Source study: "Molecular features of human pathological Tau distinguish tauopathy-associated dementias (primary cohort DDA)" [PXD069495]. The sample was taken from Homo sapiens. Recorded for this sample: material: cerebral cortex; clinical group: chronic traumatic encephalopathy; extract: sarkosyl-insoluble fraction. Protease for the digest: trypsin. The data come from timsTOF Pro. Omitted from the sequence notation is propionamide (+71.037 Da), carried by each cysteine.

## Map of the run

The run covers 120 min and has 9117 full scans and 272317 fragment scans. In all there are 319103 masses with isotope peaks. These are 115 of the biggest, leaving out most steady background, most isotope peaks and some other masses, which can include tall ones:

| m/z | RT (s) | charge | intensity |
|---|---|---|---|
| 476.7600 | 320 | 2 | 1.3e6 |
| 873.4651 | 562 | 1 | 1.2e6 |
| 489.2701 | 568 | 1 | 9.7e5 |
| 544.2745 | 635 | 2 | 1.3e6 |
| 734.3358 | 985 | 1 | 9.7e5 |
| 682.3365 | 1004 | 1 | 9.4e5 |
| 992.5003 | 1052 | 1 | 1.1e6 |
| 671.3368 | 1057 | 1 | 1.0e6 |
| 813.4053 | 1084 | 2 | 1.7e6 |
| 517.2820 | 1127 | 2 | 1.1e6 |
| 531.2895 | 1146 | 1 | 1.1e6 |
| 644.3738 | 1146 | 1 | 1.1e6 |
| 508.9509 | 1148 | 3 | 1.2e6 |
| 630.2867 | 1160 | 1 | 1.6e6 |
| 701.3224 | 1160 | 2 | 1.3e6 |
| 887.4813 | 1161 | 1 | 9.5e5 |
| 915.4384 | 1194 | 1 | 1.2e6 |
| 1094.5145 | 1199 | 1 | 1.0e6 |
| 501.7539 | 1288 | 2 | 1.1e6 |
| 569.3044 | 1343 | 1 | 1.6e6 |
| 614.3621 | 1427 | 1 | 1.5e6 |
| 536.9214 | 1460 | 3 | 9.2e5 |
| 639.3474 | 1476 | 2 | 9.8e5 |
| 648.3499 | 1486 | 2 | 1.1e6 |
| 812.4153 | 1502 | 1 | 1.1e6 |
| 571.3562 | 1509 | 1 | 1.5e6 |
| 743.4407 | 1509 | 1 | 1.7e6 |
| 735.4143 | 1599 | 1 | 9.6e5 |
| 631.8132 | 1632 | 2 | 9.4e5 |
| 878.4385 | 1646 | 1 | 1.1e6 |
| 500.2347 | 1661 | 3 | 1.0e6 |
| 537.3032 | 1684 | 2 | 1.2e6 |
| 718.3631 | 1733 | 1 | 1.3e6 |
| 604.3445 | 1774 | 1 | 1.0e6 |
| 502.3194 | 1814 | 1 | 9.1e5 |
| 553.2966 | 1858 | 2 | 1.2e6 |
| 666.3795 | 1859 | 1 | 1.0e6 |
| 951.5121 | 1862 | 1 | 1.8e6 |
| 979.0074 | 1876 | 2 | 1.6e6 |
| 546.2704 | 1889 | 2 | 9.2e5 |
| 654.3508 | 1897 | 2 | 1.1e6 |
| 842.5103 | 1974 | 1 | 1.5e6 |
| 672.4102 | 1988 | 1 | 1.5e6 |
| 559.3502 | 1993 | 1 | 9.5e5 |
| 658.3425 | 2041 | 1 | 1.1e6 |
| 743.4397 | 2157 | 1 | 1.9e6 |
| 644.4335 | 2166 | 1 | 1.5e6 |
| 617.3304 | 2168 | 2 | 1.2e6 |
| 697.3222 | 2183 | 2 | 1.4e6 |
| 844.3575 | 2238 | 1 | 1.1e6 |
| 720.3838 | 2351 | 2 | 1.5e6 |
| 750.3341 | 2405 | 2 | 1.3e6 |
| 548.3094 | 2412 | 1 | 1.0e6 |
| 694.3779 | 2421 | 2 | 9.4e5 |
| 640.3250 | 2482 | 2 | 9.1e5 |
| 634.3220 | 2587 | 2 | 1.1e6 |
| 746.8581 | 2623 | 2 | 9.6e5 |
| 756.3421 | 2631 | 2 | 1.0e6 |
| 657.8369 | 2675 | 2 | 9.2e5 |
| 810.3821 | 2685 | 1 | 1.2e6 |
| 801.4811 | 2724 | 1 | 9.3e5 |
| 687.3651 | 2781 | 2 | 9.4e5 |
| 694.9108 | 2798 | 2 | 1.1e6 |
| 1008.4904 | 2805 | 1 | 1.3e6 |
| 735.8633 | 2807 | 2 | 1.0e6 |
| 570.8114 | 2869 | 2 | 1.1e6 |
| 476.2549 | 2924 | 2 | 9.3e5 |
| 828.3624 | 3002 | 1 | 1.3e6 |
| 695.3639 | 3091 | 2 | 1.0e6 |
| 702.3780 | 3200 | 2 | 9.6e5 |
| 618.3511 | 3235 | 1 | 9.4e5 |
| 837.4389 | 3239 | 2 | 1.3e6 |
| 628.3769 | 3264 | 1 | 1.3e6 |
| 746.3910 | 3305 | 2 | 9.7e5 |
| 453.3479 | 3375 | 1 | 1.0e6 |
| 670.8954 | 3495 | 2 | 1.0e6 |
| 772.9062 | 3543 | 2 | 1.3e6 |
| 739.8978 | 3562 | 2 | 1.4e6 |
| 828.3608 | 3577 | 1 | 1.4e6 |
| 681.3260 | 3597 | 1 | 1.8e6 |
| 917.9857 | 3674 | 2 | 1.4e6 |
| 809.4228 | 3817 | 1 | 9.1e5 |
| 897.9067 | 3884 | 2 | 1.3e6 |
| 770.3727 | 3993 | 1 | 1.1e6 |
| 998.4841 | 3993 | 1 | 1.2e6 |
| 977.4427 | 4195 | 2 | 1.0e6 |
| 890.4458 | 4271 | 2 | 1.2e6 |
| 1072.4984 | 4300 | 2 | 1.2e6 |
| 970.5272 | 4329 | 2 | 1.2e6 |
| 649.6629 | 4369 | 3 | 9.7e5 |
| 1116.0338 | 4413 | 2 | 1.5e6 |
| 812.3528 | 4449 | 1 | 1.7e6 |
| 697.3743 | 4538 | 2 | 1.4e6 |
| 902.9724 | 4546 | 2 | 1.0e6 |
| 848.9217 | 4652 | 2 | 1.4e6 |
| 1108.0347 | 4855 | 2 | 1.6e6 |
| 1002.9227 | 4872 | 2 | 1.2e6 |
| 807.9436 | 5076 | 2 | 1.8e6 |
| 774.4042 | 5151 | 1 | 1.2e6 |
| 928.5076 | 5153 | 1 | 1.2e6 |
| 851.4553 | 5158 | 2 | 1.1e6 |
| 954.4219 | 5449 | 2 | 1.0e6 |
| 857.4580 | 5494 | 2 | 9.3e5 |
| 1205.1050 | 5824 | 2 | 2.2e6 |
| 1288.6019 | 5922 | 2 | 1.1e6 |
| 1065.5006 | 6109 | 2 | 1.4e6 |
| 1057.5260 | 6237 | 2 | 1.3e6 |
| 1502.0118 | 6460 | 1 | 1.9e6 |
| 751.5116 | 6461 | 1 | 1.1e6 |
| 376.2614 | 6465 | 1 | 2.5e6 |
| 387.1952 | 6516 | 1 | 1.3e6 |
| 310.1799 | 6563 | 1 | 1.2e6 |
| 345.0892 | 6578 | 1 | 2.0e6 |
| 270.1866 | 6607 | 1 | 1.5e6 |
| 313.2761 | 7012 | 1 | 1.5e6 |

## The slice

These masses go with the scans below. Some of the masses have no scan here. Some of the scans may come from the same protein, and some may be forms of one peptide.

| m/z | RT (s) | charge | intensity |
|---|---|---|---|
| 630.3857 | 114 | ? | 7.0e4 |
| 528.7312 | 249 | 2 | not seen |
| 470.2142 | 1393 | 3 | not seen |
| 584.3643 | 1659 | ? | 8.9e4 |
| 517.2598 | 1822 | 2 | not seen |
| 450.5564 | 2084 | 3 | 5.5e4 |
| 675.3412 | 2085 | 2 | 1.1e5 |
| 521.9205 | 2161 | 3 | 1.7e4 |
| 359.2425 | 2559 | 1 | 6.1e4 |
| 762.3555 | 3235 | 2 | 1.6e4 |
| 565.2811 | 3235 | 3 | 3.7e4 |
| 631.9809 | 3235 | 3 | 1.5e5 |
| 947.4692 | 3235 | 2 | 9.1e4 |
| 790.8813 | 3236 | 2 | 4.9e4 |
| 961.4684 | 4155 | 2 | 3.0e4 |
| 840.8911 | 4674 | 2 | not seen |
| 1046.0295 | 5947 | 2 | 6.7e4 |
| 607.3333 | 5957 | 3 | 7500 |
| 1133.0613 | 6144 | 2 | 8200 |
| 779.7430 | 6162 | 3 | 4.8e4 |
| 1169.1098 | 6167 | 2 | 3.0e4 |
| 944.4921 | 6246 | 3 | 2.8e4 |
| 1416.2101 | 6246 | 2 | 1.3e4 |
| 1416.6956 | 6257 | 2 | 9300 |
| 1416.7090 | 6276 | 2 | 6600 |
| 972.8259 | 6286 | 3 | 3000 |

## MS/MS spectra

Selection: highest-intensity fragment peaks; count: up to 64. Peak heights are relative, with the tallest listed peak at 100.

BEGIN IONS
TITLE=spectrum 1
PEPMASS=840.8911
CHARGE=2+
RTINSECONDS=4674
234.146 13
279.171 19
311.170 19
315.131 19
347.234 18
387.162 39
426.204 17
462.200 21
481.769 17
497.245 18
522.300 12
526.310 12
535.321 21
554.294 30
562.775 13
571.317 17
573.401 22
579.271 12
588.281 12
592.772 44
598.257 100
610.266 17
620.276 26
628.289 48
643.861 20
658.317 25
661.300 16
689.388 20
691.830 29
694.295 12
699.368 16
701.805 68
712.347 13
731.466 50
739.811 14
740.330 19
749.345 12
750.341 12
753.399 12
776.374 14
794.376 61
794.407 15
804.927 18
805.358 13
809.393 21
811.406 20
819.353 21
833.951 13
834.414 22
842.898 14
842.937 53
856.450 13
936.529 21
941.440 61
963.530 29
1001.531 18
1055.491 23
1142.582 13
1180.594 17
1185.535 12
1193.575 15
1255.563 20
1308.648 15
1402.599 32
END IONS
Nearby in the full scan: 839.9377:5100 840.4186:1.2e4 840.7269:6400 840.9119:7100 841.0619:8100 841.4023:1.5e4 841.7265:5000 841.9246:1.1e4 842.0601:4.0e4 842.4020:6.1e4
Peak assignments: y2 +IF at 279.17, y3 +M(+15.99) at 426.20, y4 +A at 497.25, y6 +NE at 740.33, b3 +RDD at 387.16, b5 +PN at 598.26, b7 +PV at 794.38, b8 +F at 941.44, b9 +N at 1055.49, b10^2 +E at 592.77, b11 +A at 1255.56, b11^2 at 628.29, b12 +M(+15.99) at 1402.60, b12^2 at 701.81, b7-H2O at 776.37, b13-H2O^2 at 749.35, internal NPV at 311.17, internal NEA at 315.13, internal FNEA at 462.20, internal PVFNEA at 658.32
Best hit: RDDPNPVFNEAM(+15.99)IF (99%)
From: Synaptotagmin-12 (SYT12, Q8IV01)

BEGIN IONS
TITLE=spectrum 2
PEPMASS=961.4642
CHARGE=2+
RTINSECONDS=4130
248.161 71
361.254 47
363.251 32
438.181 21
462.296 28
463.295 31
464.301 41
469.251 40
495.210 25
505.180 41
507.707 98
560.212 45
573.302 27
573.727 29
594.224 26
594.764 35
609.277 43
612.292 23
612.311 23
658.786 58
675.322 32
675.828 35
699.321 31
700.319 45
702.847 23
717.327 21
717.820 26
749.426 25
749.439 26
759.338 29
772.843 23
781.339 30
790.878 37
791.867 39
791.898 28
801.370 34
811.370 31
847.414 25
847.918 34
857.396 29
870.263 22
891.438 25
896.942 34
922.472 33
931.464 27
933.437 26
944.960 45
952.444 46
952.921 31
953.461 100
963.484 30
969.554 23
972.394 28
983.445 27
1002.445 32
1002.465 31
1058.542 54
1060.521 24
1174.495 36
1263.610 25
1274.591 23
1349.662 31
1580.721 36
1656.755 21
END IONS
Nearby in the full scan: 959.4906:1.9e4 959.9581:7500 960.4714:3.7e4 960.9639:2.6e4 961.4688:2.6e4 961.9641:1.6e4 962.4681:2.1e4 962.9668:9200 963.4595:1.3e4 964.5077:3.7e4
Peak assignments: y2 +TK at 248.16, y4 +TL at 462.30, y6 +CL at 749.43, y9 +HGD at 1058.54, y12 +SGF at 1349.66, y12^2 at 675.32, y14 +GC at 1580.72, y14^2 at 790.88, y15^2 +I at 847.41, y16^2 +V at 896.94, b7 at 717.33, b14^2 at 781.34, b7-H2O at 699.32, b9-H2O at 983.45, b15-H2O at 1656.76, parent-H2O^2 at 952.44, y12^2 iso1 at 675.83, y15^2 iso1 at 847.92
Best hit: (+27.99)-TVIGCSGFHGDCLTLTK (70%); T(+27.99)VIGCSGFHGDCLTLTK (20%)
Too few site-determining ions to place the modification firmly.
From: Proteasome subunit beta type-1 (PSMB1, P20618)

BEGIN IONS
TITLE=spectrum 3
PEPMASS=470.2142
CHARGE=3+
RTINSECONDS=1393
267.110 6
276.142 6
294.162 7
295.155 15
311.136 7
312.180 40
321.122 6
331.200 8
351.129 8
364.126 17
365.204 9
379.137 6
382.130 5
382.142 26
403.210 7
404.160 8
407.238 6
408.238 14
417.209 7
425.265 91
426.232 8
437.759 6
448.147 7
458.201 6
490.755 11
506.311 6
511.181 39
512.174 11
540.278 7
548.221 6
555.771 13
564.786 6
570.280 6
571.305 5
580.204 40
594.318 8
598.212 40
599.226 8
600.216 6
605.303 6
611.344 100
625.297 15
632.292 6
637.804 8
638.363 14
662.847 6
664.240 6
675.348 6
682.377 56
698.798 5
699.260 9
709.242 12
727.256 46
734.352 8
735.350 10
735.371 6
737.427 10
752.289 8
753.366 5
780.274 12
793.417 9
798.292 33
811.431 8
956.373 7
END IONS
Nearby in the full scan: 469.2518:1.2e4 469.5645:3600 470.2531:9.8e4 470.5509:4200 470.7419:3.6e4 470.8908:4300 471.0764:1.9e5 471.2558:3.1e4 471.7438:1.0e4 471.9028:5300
Peak assignments: y2 +HR at 312.18, y3 +L at 425.27, y4 +W at 611.34, y5 +A at 682.38, y6 +E at 811.43, b2 +HE at 267.11, b4 +DE at 511.18, b5 +S at 598.21, b6 +E at 727.26, b6^2 at 364.13, b7 +A at 798.29, y2-NH3 at 295.16, y3-NH3 at 408.24, y4-NH3 at 594.32, y6-H2O at 793.42, b5-H2O at 580.20, b6-H2O at 709.24, b7-H2O at 780.27, a6 at 699.26
Best hit: HEDESEAWLHR (99%)
From: A-type potassium channel modulatory protein DPP6 (DPP6, P42658)

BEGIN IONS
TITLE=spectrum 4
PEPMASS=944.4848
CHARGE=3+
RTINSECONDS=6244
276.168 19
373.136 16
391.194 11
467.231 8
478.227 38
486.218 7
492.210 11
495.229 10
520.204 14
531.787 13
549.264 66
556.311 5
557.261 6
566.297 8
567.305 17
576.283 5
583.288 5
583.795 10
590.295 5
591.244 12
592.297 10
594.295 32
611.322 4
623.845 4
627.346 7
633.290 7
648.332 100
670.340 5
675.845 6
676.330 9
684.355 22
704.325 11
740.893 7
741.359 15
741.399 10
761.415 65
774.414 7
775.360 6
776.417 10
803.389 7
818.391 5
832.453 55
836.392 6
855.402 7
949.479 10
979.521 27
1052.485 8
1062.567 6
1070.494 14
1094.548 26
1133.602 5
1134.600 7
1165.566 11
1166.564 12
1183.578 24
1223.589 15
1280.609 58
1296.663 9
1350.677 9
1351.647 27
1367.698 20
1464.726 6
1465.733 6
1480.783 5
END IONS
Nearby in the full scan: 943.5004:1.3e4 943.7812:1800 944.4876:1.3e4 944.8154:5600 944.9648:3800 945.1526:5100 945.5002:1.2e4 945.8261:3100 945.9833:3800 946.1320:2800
Peak assignments: y2 +TR at 276.17, y3 +D at 391.19, y4 +S at 478.23, y5 +A at 549.26, y6 +V at 648.33, y7 +I at 761.42, y8 +A at 832.45, y9 +F at 979.52, y10 +D at 1094.55, y11 +E at 1223.59, y12 +G at 1280.61, y13 +A at 1351.65, y13^2 at 676.33, y14 +I at 1464.73, b4 at 495.23, b5 +V at 594.30, b6 +F at 741.36, b7 +N at 855.40, b10 +GGT at 1070.49, b11 +I at 1183.58, b12 +L at 1296.66, b13 +A at 1367.70, b14 +I at 1480.78, b5-H2O at 576.28, b10-H2O at 1052.49, b11-H2O at 1165.57, b13-NH3 at 1350.68, a4 at 467.23, a5 at 566.30, internal AGED at 373.14, b11-H2O iso1 at 1166.56, y14 iso1 at 1465.73
Best hit: FSPYVFNGGTILAIAGEDFAIVASDTR (99%)
From: Proteasome subunit beta type-1 (PSMB1, P20618)

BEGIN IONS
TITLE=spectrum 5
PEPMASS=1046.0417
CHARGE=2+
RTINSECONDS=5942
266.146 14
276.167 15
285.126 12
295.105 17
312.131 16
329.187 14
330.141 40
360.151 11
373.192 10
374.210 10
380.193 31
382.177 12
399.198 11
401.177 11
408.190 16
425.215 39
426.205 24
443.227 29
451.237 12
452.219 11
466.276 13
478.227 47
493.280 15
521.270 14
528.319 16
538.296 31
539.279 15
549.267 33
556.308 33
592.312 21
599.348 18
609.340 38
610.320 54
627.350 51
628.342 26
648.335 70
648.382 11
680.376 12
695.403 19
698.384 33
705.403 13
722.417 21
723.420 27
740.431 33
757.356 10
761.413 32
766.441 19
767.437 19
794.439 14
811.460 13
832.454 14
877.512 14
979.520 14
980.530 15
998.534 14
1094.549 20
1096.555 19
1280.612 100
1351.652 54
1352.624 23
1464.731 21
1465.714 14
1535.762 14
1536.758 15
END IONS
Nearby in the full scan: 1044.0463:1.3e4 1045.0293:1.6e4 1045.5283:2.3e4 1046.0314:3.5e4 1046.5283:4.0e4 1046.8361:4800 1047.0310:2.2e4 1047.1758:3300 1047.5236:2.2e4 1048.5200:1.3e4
Against scan 4, this peptide measures about 740.36 Da lighter. The peaks in common include scan 4's y6, y7, y8, y9, y10, y12, y13 and y14. Moved by the same mass: scan 4's b12 to 556.31 (b6 here), b14 to 740.43 (b8 here).
Peak assignments: y2 +TR at 276.17, y4 +SD at 478.23, y5 +A at 549.27, y6 +V at 648.34, y7 +I at 761.41, y8 +A at 832.45, y9 +F at 979.52, y10 +D at 1094.55, y12 +GE at 1280.61, y13 +A at 1351.65, y14 +I at 1464.73, y15 +A at 1535.76, b4 at 330.14, b5 +I at 443.23, b6 +L at 556.31, b7 +A at 627.35, b8 +I at 740.43, b9 +A at 811.46, b4-H2O at 312.13, b5-H2O at 425.22, b5-NH3 at 426.21, b6-H2O at 538.30, b6-NH3 at 539.28, b7-H2O at 609.34, b7-NH3 at 610.32, b8-H2O at 722.42, b9-NH3 at 794.44, a6 at 528.32, a7 at 599.35, y9 iso1 at 980.53, y15 iso1 at 1536.76
Best hit: NGGTILAIAGEDFAIVASDTR (99%)
From: Proteasome subunit beta type-1 (PSMB1, P20618)

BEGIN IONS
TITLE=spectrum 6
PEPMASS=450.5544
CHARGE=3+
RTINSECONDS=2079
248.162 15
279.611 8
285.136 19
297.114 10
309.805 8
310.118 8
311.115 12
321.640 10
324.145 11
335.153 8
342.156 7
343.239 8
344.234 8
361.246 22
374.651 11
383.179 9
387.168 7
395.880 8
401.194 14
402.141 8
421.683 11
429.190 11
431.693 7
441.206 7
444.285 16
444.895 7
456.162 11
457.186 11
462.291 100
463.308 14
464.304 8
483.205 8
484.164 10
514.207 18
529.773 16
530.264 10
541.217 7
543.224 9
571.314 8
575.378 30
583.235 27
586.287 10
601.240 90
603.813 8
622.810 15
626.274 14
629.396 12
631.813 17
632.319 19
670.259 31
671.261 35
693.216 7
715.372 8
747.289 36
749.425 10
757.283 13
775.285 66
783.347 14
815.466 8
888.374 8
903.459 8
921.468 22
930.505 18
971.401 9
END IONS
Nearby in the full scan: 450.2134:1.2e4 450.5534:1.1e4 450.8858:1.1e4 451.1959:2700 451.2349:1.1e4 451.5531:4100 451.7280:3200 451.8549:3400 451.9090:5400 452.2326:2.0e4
Peak assignments: y2 +TK at 248.16, y3 +L at 361.25, y4 +T at 462.29, y5 +L at 575.38, y6 +C at 749.43, y8 +GD at 921.47, y9^2 +H at 529.77, y11^2 +GF at 631.81, b4 at 429.19, b6 +GD at 601.24, b7 +C at 775.29, b8 +L at 888.37, y3-H2O at 343.24, y4-H2O at 444.29, y8-H2O at 903.46, y11-H2O^2 at 622.81, b6-H2O at 583.24, b7-H2O at 757.28, b9-H2O at 971.40, a4 at 401.19, a7 at 747.29, internal FH at 285.14, internal HGD at 310.12, internal GFH at 342.16, internal FHGD at 457.19, internal HGDC at 484.16, y11^2 iso1 at 632.32
Best hit: SGFHGDCLTLTK (99%)
From: Proteasome subunit beta type-1 (PSMB1, P20618)

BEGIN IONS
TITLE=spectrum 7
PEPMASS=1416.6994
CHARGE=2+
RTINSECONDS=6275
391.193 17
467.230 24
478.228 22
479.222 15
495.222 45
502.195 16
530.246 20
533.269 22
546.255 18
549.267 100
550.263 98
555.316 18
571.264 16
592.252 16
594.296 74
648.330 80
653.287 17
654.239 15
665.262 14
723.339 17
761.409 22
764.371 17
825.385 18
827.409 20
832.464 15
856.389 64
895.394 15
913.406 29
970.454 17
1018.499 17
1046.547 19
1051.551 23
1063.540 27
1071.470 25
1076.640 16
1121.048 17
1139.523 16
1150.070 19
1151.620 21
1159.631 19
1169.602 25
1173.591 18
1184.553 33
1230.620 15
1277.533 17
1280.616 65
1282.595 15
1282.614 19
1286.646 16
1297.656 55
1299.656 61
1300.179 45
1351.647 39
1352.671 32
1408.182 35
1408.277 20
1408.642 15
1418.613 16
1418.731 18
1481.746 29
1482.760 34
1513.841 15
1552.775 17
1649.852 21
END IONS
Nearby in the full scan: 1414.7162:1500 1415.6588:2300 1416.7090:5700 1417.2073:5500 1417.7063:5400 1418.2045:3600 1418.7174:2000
Relative to scan 4, the neutral mass is about 0.95 Da heavier. The peaks in common include that scan's y3, y4, y5, y6, y7, y8, y12 and y13. Moved by the same mass: scan 4's b11 to 1184.55, b14 to 1481.75.
Peak assignments: y3 +DTR at 391.19, y4 +S at 478.23, y5 +A at 549.27, y6 +V at 648.33, y7 +I at 761.41, y8 +A at 832.46, y12 at 1280.62, y13 +A at 1351.65, y21^2 at 1046.55, y23^2 +VF at 1169.60, y25^2 +PY at 1299.66, b4 at 495.22, b5 +V at 594.30, b7 +FN(+0.98) at 856.39, b8 +G at 913.41, b10 +GT at 1071.47, b11 +I at 1184.55, b12 +L at 1297.66, b14 +AI at 1481.75, b15 +A at 1552.78, b6-H2O at 723.34, b8-H2O at 895.39, a4 at 467.23, parent-NH3^2 at 1408.18, b14 iso1 at 1482.76
Best hit: FSPYVFN(+0.98)GGTILAIAGEDFAIVASDTR (98%)
From: Proteasome subunit beta type-1 (PSMB1, P20618)

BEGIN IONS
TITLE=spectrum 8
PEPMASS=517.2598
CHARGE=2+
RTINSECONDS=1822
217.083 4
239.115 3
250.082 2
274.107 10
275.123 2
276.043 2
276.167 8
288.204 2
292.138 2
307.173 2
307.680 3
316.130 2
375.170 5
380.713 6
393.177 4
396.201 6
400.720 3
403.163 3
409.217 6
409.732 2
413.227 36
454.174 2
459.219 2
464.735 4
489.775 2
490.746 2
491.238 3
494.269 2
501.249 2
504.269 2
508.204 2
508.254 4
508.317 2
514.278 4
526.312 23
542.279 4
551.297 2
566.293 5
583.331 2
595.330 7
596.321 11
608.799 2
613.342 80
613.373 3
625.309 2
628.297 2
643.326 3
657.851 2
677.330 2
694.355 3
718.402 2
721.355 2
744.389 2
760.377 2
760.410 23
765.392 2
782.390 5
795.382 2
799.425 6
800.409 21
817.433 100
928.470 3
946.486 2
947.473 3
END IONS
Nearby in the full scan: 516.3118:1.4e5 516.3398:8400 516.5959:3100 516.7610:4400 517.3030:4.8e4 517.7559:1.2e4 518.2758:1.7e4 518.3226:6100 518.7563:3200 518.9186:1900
Peak assignments: y2 +TR at 276.17, y3 +H at 413.23, y4 +I at 526.31, y5 +S at 613.34, y5^2 at 307.17, y6 +F at 760.41, y6^2 at 380.71, y7 +G at 817.43, y7^2 at 409.22, y8 +E at 946.49, b2 +SE at 217.08, b3 +G at 274.11, b5 +FS at 508.20, y3-NH3 at 396.20, y5-H2O at 595.33, y5-NH3 at 596.32, y7-H2O at 799.43, y7-NH3 at 800.41, y8-H2O at 928.47, y8-H2O^2 at 464.74, b4-H2O at 403.16, parent-H2O^2 at 508.25, internal HT at 239.12
Best hit: SEGFSIHTR (99%)
From: Proteasome subunit beta type-1 (PSMB1, P20618)

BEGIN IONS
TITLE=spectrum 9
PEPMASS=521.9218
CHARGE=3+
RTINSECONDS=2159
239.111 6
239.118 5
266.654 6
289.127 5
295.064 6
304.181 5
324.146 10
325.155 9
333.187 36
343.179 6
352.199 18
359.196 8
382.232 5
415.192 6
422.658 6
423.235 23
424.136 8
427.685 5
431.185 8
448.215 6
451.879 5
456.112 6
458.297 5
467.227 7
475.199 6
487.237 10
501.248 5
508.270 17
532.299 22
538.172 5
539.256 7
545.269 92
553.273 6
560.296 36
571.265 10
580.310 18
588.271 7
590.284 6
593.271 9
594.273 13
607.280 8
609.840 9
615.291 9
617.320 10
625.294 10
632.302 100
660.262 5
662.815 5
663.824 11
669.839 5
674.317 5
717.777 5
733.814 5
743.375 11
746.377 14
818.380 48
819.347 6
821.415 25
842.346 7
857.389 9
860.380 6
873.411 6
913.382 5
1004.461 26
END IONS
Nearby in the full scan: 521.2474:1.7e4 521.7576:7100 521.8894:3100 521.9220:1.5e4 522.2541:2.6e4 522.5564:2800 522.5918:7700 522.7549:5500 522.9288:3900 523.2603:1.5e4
Peak assignments: y3 +GTR at 333.19, y4 +D at 448.22, y5 +P at 545.27, y6 +S at 632.30, y7 +W at 818.38, y8 +W at 1004.46, y9^2 +H at 571.27, b2 +TH at 239.11, b3 +I at 352.20, b4 +A at 423.24, b5 +H at 560.30, b6 +W at 746.38, y4-NH3 at 431.19, b8-H2O^2 at 501.25, b10-H2O^2 at 607.28, a5 at 532.30, internal HW at 324.15, internal IAHW at 508.27
Best hit: THIAHWWSPDGTR (99%)
From: A-type potassium channel modulatory protein DPP6 (DPP6, P42658)

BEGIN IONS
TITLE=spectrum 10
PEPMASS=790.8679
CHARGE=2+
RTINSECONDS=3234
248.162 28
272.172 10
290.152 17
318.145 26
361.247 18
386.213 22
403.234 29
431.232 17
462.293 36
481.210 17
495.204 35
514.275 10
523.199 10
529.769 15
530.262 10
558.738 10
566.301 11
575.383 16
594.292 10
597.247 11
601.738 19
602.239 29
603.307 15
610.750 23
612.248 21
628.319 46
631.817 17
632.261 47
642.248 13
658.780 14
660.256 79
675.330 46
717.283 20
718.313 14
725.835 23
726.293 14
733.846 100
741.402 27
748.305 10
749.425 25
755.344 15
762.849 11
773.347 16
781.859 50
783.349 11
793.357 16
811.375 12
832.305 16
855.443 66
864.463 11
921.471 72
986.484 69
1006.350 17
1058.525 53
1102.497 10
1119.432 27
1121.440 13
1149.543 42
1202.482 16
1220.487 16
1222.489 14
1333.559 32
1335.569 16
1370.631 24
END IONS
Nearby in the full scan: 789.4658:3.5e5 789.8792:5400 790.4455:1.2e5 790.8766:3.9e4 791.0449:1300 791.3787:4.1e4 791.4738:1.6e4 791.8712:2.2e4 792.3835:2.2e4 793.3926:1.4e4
Compared with scan 6, this peptide measures about 231.08 Da heavier. Recurring here: scan 6's y2, y3, y4, y5, y6, y8, y9^2 and y11^2. Shifted by that mass: scan 6's b4 to 660.26 (b6 here), b6 to 832.31 (b8 here), b7 to 1006.35 (b9 here), b8 to 1119.43 (b10 here).
Peak assignments: y2 +TK at 248.16, y3 +L at 361.25, y4 +T at 462.29, y5 +L at 575.38, y6 +C at 749.43, y7 +D at 864.46, y8 +G at 921.47, y9 +H at 1058.53, y9^2 at 529.77, y10^2 +F at 603.31, y11^2 +G at 631.82, y12^2 +S at 675.33, b5 at 523.20, b6 +H at 660.26, b7 +G at 717.28, b8 +D at 832.31, b9 +C at 1006.35, b10 +L at 1119.43, b11 +T at 1220.49, b11^2 at 610.75, b12 +L at 1333.56, y10-H2O^2 at 594.29, b6-H2O at 642.25, b11-H2O at 1202.48, b11-H2O^2 at 601.74, a5 at 495.20, a6 at 632.26, parent-H2O^2 at 781.86
Best hit: GCSGFHGDCLTLTK (99%)
From: Proteasome subunit beta type-1 (PSMB1, P20618)

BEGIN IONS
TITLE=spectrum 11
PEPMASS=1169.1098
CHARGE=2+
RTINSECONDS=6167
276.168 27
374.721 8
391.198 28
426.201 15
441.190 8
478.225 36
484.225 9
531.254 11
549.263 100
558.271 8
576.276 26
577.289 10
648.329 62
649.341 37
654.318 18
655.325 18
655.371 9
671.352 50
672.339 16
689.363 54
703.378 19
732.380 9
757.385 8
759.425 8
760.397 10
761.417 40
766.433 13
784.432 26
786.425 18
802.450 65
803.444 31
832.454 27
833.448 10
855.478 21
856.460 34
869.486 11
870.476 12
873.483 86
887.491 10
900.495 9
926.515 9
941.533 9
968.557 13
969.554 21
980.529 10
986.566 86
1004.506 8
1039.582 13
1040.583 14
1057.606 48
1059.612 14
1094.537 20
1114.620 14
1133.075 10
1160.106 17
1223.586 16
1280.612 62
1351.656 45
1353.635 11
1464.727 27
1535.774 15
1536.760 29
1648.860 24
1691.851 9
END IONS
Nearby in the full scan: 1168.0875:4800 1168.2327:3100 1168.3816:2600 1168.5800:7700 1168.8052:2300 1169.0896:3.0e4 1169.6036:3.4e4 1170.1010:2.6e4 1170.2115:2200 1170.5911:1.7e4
Compared with scan 5, the neutral mass is about 246.14 Da heavier. Shared peaks include scan 5's y6, y7, y8, y10, y12, y13, y14 and y15. Moved by the same mass: that scan's b4 to 576.28 (b6 here), b5 to 689.36 (b7 here), b6 to 802.45 (b8 here), b7 to 873.48 (b9 here), b8 to 986.57 (b10 here).
Peak assignments: y2 +TR at 276.17, y3 +D at 391.20, y4 +S at 478.23, y5 +A at 549.26, y6 +V at 648.33, y7 +I at 761.42, y8 +A at 832.45, y10 +DF at 1094.54, y11 +E at 1223.59, y12 +G at 1280.61, y13 +A at 1351.66, y14 +I at 1464.73, y15 +A at 1535.77, y16 +L at 1648.86, b6 at 576.28, b7 +I at 689.36, b8 +L at 802.45, b9 +A at 873.48, b10 +I at 986.57, b11 +A at 1057.61, b12 +G at 1114.62, y5-H2O at 531.25, b6-H2O at 558.27, b7-H2O at 671.35, b7-NH3 at 672.34, b8-H2O at 784.43, b9-H2O at 855.48, b9-NH3 at 856.46, b10-H2O at 968.56, b10-NH3 at 969.55, b11-H2O at 1039.58, b11-NH3 at 1040.58, parent-H2O^2 at 1160.11
Best hit: VFNGGTILAIAGEDFAIVASDTR (99%)
From: Proteasome subunit beta type-1 (PSMB1, P20618)

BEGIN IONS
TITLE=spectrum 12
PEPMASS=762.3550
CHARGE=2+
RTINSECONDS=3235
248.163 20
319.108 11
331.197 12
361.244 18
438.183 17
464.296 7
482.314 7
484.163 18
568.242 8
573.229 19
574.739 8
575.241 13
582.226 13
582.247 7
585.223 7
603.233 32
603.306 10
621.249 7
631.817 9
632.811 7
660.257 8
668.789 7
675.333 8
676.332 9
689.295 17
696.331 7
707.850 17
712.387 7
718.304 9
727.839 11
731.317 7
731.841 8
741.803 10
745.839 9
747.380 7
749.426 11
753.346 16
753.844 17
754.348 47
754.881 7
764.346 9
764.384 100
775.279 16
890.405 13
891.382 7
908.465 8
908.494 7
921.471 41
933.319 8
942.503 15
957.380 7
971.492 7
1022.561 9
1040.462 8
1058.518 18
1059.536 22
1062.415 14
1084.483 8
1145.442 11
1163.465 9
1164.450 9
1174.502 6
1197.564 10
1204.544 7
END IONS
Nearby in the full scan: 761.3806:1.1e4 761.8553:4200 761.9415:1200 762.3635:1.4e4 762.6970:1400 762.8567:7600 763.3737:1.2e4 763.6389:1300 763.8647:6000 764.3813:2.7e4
Relative to scan 10, this peptide measures about 57.03 Da lighter. Recurring here: scan 10's y2, y3, y6, y8, y9, y10^2, y11^2 and y12^2. Shifted by that mass: that scan's b6 to 603.23 (b5 here), b7 to 660.26 (b6 here), b8 to 775.28 (b7 here), b10 to 1062.42 (b9 here), b11 to 1163.47 (b10 here).
Peak assignments: y2 +TK at 248.16, y3 +L at 361.24, y6 +CLT at 749.43, y8 +GD at 921.47, y9 +H at 1058.52, y10^2 +F at 603.31, y11^2 +G at 631.82, y12^2 +S at 675.33, b3 +CSG at 319.11, b5 +FH at 603.23, b6 +G at 660.26, b7 +D at 775.28, b9 +CL at 1062.42, b10 +T at 1163.47, b10^2 at 582.23, b12^2 +LT at 689.30, b5-H2O at 585.22, b10-H2O at 1145.44, b10-H2O^2 at 573.23, a5 at 575.24, parent-H2O^2 at 753.35, parent-NH3^2 at 753.84, internal HGDC at 484.16
Best hit: CSGFHGDCLTLTK (99%)
From: Proteasome subunit beta type-1 (PSMB1, P20618)

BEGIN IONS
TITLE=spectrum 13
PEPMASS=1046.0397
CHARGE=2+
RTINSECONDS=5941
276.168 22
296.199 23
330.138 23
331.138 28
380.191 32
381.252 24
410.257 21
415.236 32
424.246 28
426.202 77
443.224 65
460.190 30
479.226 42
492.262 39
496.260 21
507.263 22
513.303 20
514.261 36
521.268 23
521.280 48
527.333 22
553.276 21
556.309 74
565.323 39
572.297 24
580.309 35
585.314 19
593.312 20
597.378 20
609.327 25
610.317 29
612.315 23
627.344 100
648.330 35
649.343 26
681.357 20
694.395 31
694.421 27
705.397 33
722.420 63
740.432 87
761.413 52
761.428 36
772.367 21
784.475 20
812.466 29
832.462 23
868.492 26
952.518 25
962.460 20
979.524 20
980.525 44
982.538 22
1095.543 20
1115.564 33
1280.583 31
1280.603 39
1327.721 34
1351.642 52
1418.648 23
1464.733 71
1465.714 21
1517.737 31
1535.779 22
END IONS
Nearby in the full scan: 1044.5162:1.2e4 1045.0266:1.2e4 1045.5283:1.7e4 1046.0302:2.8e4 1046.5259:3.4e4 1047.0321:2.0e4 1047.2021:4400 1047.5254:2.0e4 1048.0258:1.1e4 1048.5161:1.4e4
The same precursor as scan 5 and at about the same time. Recurring here: that scan's y6, y7, y8, y9, y12, y13, y14 and y15.
Peak assignments: y2 +TR at 276.17, y6 at 648.33, y7 +I at 761.41, y8 +A at 832.46, y9 +F at 979.52, y12 +GED at 1280.60, y13 +A at 1351.64, y14 +I at 1464.73, y15 +A at 1535.78, b4 at 330.14, b5 +I at 443.22, b6 +L at 556.31, b7 +A at 627.34, b8 +I at 740.43, b10 +AG at 868.49, y15-H2O at 1517.74, b5-NH3 at 426.20, b7-H2O at 609.33, b7-NH3 at 610.32, b8-H2O at 722.42, b12-NH3 at 1095.54
Best hit: NGGTILAIAGEDFAIVASDTR (99%)
From: Proteasome subunit beta type-1 (PSMB1, P20618)

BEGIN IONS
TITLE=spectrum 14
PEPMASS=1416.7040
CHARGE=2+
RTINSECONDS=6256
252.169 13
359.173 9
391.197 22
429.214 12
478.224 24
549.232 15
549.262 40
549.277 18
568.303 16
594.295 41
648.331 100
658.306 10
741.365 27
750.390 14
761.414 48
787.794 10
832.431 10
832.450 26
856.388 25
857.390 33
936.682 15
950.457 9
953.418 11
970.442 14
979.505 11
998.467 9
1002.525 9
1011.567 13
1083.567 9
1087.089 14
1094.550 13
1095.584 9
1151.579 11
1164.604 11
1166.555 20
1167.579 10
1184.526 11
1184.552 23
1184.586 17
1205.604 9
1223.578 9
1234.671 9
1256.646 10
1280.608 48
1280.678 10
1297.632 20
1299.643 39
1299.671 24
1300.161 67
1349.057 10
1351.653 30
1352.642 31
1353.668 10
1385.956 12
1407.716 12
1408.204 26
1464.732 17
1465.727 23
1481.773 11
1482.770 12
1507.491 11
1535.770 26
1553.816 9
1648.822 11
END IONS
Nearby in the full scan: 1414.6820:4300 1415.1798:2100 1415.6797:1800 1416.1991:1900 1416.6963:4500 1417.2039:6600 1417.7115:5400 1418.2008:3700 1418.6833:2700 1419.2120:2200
The same precursor as scan 7 and at about the same time. Shared peaks include that scan's y4, y5, y6, y7, y8, y12, y13 and y25^2.
Peak assignments: y3 +DTR at 391.20, y4 +S at 478.22, y5 +A at 549.26, y6 +V at 648.33, y7 +I at 761.41, y8 +A at 832.45, y9 +F at 979.51, y10 +D at 1094.55, y11 +E at 1223.58, y12 +G at 1280.61, y13 +A at 1351.65, y14 +I at 1464.73, y15 +A at 1535.77, y16 +L at 1648.82, y25^2 at 1299.67, b5 at 594.30, b6 +F at 741.37, b7 +N(+0.98) at 856.39, b9 +GG at 970.44, b11 +TI at 1184.55, b12 +L at 1297.63, b14 +AI at 1481.77, b9-NH3 at 953.42, b11-H2O at 1166.56, parent-H2O^2 at 1407.72, parent-NH3^2 at 1408.20, y25^2 iso1 at 1300.16, y14 iso1 at 1465.73, b14 iso1 at 1482.77
Best hit: FSPYVFN(+0.98)GGTILAIAGEDFAIVASDTR (98%)
From: Proteasome subunit beta type-1 (PSMB1, P20618)

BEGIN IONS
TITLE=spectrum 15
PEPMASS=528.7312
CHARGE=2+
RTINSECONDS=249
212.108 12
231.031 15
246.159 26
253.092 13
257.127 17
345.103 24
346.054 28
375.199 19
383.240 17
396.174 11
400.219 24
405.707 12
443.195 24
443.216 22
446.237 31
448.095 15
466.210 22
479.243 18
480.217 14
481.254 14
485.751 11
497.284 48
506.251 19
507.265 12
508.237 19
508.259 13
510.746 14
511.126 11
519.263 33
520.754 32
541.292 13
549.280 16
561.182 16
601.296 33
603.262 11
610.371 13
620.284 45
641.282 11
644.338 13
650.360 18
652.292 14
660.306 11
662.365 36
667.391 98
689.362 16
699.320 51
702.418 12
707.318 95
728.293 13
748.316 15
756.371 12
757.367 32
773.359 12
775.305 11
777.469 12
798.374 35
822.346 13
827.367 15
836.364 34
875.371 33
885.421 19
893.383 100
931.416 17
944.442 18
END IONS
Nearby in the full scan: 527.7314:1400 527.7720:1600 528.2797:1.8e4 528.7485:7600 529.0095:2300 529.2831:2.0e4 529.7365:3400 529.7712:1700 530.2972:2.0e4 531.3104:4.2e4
Peak assignments: y2 +AR at 246.16, y3 +E at 375.20, y4 +A at 446.24, y5 +C at 620.28, y6 +S at 707.32, y7 +E at 836.36, y8 +G at 893.38, y5-NH3 at 603.26, y8-H2O at 875.37
Best hit: YGESCAEAR (99%)
From: Synaptotagmin-12 (SYT12, Q8IV01)

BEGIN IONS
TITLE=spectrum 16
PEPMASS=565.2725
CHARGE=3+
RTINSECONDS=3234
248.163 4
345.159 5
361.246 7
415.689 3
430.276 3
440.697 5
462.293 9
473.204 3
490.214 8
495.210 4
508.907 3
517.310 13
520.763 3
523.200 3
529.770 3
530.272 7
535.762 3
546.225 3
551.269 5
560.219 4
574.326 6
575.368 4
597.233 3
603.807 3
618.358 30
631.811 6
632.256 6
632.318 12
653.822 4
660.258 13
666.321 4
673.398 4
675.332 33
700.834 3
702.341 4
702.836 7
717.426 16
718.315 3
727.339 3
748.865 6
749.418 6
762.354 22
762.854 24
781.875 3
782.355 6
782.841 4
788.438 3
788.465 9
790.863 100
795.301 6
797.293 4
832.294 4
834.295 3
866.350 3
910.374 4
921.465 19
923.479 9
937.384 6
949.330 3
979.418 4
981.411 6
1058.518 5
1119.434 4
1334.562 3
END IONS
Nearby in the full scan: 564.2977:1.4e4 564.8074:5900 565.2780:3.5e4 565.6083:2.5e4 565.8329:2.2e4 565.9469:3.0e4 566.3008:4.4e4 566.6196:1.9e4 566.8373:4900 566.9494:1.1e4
Against scan 10, this peptide measures about 113.07 Da heavier. Recurring here: that scan's y3, y4, y6, y8, y9, y9^2, y11^2 and y12^2. Shifted by that mass: that scan's b9 to 1119.43 (b10 here).
Peak assignments: y2 +TK at 248.16, y3 +L at 361.25, y4 +T at 462.29, y5 +L at 575.37, y6 +C at 749.42, y8 +GD at 921.47, y9 +H at 1058.52, y9^2 at 529.77, y11^2 +GF at 631.81, y12^2 +S at 675.33, y13^2 +C at 762.35, y14^2 +G at 790.86, b3 +IGC at 345.16, b8^2 at 415.69, b9^2 +D at 473.20, b10 +C at 1119.43, b10^2 at 560.22, y9-H2O^2 at 520.76, y12-H2O^2 at 666.32, y14-NH3^2 at 782.36, y13^2 iso1 at 762.85
Best hit: IGCSGFHGDCLTLTK (99%)
From: Proteasome subunit beta type-1 (PSMB1, P20618)

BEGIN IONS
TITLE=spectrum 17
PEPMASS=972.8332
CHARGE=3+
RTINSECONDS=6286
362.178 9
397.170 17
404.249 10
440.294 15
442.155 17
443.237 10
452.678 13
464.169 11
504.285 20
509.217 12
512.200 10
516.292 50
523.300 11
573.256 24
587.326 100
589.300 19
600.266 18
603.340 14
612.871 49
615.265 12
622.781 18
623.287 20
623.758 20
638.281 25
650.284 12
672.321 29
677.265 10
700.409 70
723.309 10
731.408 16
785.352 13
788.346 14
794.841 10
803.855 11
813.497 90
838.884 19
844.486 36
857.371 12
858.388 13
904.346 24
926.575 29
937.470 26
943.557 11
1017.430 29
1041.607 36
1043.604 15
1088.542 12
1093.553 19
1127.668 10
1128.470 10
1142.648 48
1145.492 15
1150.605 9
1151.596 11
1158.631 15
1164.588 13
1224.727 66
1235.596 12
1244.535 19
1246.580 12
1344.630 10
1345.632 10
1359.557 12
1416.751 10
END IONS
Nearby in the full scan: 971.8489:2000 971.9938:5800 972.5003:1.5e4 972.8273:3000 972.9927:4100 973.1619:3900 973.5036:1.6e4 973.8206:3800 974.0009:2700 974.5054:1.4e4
Peak assignments: y5 at 603.34, y6 +Q at 731.41, y7 +L at 844.49, y8 +V at 943.56, y10 +AI at 1127.67, y11 +P at 1224.73, y11^2 at 612.87, b4 at 442.16, b6 +PV at 638.28, b7 +F at 785.35
Best hit: DDPNPVFNEAM(+15.99)IFSVPAIVLQDLSLR (90%)
From: Synaptotagmin-12 (SYT12, Q8IV01)

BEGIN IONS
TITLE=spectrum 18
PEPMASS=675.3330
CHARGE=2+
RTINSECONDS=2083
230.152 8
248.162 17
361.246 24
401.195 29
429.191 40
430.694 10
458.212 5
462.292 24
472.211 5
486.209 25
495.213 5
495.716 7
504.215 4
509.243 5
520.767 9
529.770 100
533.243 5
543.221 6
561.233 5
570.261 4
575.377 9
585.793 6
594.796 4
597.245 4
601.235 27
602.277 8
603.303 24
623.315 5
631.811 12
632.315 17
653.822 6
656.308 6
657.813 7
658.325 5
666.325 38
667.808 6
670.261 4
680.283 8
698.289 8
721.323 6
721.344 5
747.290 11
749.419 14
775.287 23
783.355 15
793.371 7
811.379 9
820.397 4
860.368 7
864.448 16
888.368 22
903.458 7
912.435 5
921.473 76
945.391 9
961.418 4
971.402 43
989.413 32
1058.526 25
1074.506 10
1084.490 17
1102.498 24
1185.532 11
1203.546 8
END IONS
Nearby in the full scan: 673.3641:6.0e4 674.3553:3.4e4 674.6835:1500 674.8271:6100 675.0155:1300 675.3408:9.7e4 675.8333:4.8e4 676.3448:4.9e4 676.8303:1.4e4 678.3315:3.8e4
The same neutral mass as scan 6, in a different charge state and at about the same time. Shared peaks include scan 6's y2, y3, y4, y5, y6, y8, y9^2 and y11^2.
Peak assignments: y2 +TK at 248.16, y3 +L at 361.25, y4 +T at 462.29, y5 +L at 575.38, y6 +C at 749.42, y7 +D at 864.45, y8 +G at 921.47, y9 +H at 1058.53, y9^2 at 529.77, y10^2 +F at 603.30, y11^2 +G at 631.81, b4 at 429.19, b5 +G at 486.21, b6 +D at 601.24, b7 +C at 775.29, b8 +L at 888.37, b9 +T at 989.41, b9^2 at 495.21, b10 +L at 1102.50, b11 +T at 1203.55, b11^2 at 602.28, y2-H2O at 230.15, y8-H2O at 903.46, y9-H2O^2 at 520.77, y10-NH3^2 at 594.80, b9-H2O at 971.40, b10-H2O at 1084.49, b11-H2O at 1185.53, a4 at 401.20, a5 at 458.21, a7 at 747.29, a8 at 860.37, a9 at 961.42, a10 at 1074.51, parent-H2O^2 at 666.33, internal DCLT at 504.22, y11^2 iso1 at 632.32
Best hit: SGFHGDCLTLTK (99%)
From: Proteasome subunit beta type-1 (PSMB1, P20618)

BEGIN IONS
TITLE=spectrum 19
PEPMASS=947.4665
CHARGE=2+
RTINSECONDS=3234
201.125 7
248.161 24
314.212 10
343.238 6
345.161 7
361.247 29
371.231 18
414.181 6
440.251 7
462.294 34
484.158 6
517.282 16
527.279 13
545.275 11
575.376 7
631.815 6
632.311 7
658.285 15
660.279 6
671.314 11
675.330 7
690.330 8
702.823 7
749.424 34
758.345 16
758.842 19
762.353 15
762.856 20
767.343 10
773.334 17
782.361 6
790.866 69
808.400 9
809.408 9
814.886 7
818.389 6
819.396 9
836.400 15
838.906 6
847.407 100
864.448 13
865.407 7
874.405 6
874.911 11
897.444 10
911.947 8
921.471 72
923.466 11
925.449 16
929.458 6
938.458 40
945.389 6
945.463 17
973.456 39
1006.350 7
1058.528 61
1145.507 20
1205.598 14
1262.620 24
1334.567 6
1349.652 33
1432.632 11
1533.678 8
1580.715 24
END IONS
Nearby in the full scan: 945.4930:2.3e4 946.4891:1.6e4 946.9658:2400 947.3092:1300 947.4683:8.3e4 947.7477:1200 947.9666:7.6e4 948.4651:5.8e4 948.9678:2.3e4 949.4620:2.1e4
Against scan 16, this peptide measures about 200.12 Da heavier. The two peak together, so the shorter may have broken off the longer in the ion source. The peaks in common include that scan's y5, y6, y8, y9, y11^2, y12^2, y13^2 and y14^2. Shifted by that mass, divided by the ion's charge: scan 16's b3 to 545.28 (b5 here), b10^2 to 660.28 (b12^2 here).
Peak assignments: y2 +TK at 248.16, y3 +L at 361.25, y4 +T at 462.29, y5 +L at 575.38, y6 +C at 749.42, y7 +D at 864.45, y8 +G at 921.47, y9 +H at 1058.53, y10 +F at 1205.60, y11 +G at 1262.62, y11^2 at 631.82, y12 +S at 1349.65, y12^2 at 675.33, y13^2 +C at 762.35, y14 +G at 1580.72, y14^2 at 790.87, y15^2 +I at 847.41, b2 +TV at 201.13, b3 +I at 314.21, b4 +G at 371.23, b5 +C at 545.28, b6 +S at 632.31, b8 +GF at 836.40, b9 +H at 973.46, b11 +GD at 1145.51, b12^2 +C at 660.28, b13 +L at 1432.63, b14 +T at 1533.68, b14^2 at 767.34, b16^2 +LT at 874.41, y3-H2O at 343.24, y14-NH3^2 at 782.36, b7-H2O at 671.31, b8-H2O at 818.39, b14-H2O^2 at 758.35, b15-H2O^2 at 814.89, b16-H2O^2 at 865.41, a5 at 517.28, a8 at 808.40, a9 at 945.46, parent-H2O^2 at 938.46, internal IGC at 345.16, internal HGDC at 484.16, b14-H2O^2 iso1 at 758.84, y13^2 iso1 at 762.86, b16^2 iso1 at 874.91
Best hit: TVIGCSGFHGDCLTLTK (99%)
From: Proteasome subunit beta type-1 (PSMB1, P20618)

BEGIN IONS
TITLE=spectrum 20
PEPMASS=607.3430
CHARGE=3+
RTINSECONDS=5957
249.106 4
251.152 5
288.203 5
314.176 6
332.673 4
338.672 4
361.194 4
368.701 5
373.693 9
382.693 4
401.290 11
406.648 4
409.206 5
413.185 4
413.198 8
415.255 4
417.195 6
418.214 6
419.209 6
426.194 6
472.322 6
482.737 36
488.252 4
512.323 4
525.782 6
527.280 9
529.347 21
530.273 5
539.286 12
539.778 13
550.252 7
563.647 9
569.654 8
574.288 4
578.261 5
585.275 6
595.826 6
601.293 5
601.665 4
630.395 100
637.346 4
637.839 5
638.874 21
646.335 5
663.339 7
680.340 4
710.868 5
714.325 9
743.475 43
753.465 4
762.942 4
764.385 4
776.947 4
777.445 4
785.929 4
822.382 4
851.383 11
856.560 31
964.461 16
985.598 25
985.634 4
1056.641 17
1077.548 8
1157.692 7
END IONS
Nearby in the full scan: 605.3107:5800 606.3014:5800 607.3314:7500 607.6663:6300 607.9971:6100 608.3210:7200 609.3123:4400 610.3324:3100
Peak assignments: y2 +IR at 288.20, y3 +L at 401.29, y4 +Q at 529.35, y5 +T at 630.40, y6 +I at 743.48, y7 +L at 856.56, y8 +E at 985.60, y9 +A at 1056.64, y10 +T at 1157.69, y14^3 at 569.65, b2 +IH at 251.15, b5 +FQH at 663.34, b6 +T at 764.39, b6^2 at 382.69, b7^2 +A at 418.21, b8 +E at 964.46, b8^2 at 482.74, b9 +L at 1077.55, b9^2 at 539.29, b10^2 +I at 595.83, b11^2 +T at 646.34, y4-NH3 at 512.32, y11-H2O^2 at 638.87, b6-H2O^2 at 373.69, b7-H2O^2 at 409.21, b9-H2O^2 at 530.27, b11-H2O^2 at 637.35, b11-NH3^2 at 637.84, parent-NH3^3 at 601.67, internal HFQH at 550.25
Best hit: IHFQHTAELITQLIR (99%)
From: A-type potassium channel modulatory protein DPP6 (DPP6, P42658)

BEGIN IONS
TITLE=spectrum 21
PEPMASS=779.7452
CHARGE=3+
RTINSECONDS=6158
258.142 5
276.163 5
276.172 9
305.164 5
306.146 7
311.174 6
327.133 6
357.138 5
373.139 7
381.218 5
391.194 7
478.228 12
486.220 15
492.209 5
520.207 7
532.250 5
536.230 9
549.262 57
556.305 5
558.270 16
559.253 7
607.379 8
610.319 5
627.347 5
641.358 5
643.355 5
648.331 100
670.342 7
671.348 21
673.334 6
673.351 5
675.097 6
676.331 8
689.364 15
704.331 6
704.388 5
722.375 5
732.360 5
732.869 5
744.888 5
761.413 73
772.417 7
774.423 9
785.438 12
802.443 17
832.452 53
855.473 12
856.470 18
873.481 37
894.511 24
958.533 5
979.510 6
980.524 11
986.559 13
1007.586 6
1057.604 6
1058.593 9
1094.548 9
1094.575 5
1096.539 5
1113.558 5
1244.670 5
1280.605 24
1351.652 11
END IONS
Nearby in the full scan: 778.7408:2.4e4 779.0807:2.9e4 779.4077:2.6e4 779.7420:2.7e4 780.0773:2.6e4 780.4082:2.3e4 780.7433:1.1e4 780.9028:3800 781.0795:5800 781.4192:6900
The same neutral mass as scan 11, at another charge and at about the same time. The peaks in common include scan 11's y4, y5, y6, y7, y8, y10, y12 and y13.
Peak assignments: y2 +TR at 276.16, y3 +D at 391.19, y4 +S at 478.23, y5 +A at 549.26, y6 +V at 648.33, y7 +I at 761.41, y7^2 at 381.22, y8 +A at 832.45, y9 +F at 979.51, y10 +D at 1094.55, y12 +GE at 1280.61, y13 +A at 1351.65, y13^2 at 676.33, y14^2 +I at 732.87, b7 at 689.36, b8 +L at 802.44, b9 +A at 873.48, b10 +I at 986.56, b11 +A at 1057.60, y20-NH3^2 at 980.52, b6-H2O at 558.27, b6-NH3 at 559.25, b7-H2O at 671.35, b9-H2O at 855.47, b9-NH3 at 856.47, internal VAS at 258.14
Best hit: VFNGGTILAIAGEDFAIVASDTR (99%)
From: Proteasome subunit beta type-1 (PSMB1, P20618)

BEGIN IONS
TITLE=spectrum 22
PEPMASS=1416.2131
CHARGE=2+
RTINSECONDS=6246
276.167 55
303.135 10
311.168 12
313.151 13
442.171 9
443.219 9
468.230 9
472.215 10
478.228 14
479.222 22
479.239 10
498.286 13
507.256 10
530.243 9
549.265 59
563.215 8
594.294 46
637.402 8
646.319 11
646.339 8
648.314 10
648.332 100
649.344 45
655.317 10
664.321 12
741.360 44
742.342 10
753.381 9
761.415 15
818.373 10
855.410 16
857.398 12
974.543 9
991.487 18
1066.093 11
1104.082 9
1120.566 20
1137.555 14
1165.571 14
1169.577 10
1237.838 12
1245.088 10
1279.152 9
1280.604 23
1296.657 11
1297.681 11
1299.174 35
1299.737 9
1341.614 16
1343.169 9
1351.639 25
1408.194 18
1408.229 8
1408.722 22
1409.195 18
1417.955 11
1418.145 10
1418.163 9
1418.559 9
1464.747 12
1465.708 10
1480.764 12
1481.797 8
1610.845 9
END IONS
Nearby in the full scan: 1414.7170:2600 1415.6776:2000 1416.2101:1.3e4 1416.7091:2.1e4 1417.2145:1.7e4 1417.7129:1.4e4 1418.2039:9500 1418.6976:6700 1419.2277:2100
Same neutral mass as scan 4, in a different charge state and at about the same time. The peaks in common include that scan's y2, y4, y5, y6, y7, y12, y13 and y14.
Peak assignments: y2 +TR at 276.17, y4 +SD at 478.23, y5 +A at 549.27, y6 +V at 648.33, y7 +I at 761.42, y12 at 1280.60, y13 +A at 1351.64, y14 +I at 1464.75, y25^2 at 1299.17, b5 at 594.29, b6 +F at 741.36, b7 +N at 855.41, b12 at 1296.66, b14 +AI at 1480.76, b11-H2O at 1165.57
Best hit: FSPYVFNGGTILAIAGEDFAIVASDTR (99%)
From: Proteasome subunit beta type-1 (PSMB1, P20618)

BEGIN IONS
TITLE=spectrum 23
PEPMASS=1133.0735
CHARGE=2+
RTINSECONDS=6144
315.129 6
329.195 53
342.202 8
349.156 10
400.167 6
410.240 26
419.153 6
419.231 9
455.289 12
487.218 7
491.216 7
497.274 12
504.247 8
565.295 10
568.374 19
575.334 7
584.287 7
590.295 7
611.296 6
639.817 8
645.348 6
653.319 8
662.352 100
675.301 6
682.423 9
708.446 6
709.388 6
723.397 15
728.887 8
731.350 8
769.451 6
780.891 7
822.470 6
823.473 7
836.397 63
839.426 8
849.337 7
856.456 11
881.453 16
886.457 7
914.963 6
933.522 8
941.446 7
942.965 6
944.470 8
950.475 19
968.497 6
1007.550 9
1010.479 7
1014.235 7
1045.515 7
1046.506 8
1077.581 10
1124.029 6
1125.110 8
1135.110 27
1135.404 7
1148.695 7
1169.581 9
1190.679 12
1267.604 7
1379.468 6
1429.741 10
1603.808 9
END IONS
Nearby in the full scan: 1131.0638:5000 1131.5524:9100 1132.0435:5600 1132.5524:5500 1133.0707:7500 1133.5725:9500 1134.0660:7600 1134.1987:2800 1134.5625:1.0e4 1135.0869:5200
Peak assignments: y6 at 565.30, y7 +P at 662.35, y8 +C at 836.40, y12 at 1267.60, b3 +IDI at 342.20, b4 +L at 455.29, b5 +I at 568.37, b6 +N at 682.42, b7 +C at 856.46, b11 at 1169.58, b13 +FL at 1429.74, b14 +C at 1603.81, y4-H2O at 419.23, b7-NH3 at 839.43, internal CPAG at 400.17, internal PAGAL at 410.24, internal PAGALS at 497.27
Best hit: IDILINCAAGNFLCPAGALSF (99%)
From: Peroxisomal 2,4-dienoyl-CoA reductase [(3E)-enoyl-CoA-producing] (DECR2, Q9NUI1)

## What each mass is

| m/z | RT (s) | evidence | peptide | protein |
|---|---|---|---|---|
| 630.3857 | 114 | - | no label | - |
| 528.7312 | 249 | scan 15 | YGESCAEAR | SYT12 |
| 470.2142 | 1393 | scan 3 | HEDESEAWLHR | DPP6 |
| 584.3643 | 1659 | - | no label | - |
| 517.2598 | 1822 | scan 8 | SEGFSIHTR | PSMB1 |
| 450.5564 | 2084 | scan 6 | SGFHGDCLTLTK | PSMB1 |
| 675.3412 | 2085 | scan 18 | SGFHGDCLTLTK | PSMB1 |
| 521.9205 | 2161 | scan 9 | THIAHWWSPDGTR | DPP6 |
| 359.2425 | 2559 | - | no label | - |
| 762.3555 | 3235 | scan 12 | CSGFHGDCLTLTK | PSMB1 |
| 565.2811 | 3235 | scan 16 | IGCSGFHGDCLTLTK | PSMB1 |
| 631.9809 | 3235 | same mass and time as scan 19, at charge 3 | TVIGCSGFHGDCLTLTK | PSMB1 |
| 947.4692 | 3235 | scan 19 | TVIGCSGFHGDCLTLTK | PSMB1 |
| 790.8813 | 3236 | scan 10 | GCSGFHGDCLTLTK | PSMB1 |
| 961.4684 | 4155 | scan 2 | (+27.99)-TVIGCSGFHGDCLTLTK (site uncertain) | PSMB1 |
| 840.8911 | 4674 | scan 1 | RDDPNPVFNEAM(+15.99)IF | SYT12 |
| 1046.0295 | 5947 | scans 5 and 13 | NGGTILAIAGEDFAIVASDTR | PSMB1 |
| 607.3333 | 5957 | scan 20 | IHFQHTAELITQLIR | DPP6 |
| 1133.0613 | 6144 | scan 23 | IDILINCAAGNFLCPAGALSF | DECR2 |
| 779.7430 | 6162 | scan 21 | VFNGGTILAIAGEDFAIVASDTR | PSMB1 |
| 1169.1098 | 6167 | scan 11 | VFNGGTILAIAGEDFAIVASDTR | PSMB1 |
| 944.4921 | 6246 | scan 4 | FSPYVFNGGTILAIAGEDFAIVASDTR | PSMB1 |
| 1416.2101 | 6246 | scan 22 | FSPYVFNGGTILAIAGEDFAIVASDTR | PSMB1 |
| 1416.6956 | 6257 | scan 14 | FSPYVFN(+0.98)GGTILAIAGEDFAIVASDTR | PSMB1 |
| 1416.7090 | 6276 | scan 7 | FSPYVFN(+0.98)GGTILAIAGEDFAIVASDTR | PSMB1 |
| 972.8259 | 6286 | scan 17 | DDPNPVFNEAM(+15.99)IFSVPAIVLQDLSLR | SYT12 |

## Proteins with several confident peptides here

- Scans 1, 15 and 17: 3 peptides of Synaptotagmin-12 (SYT12, Q8IV01). These scans cover residues 66-74 and 343-369 of its 421 residues.
- Scans 2, 4, 5, 6, 7, 8, 10, 11, 12, 13, 14, 16, 18, 19, 21 and 22: 9 peptides of Proteasome subunit beta type-1 (PSMB1, P20618). These scans cover residues 30-56, 58-66 and 78-94 of its 241 residues.
- Scans 3, 9 and 20: 3 peptides of A-type potassium channel modulatory protein DPP6 (DPP6, P42658). These scans cover residues 300-312, 422-432 and 795-809 of its 865 residues.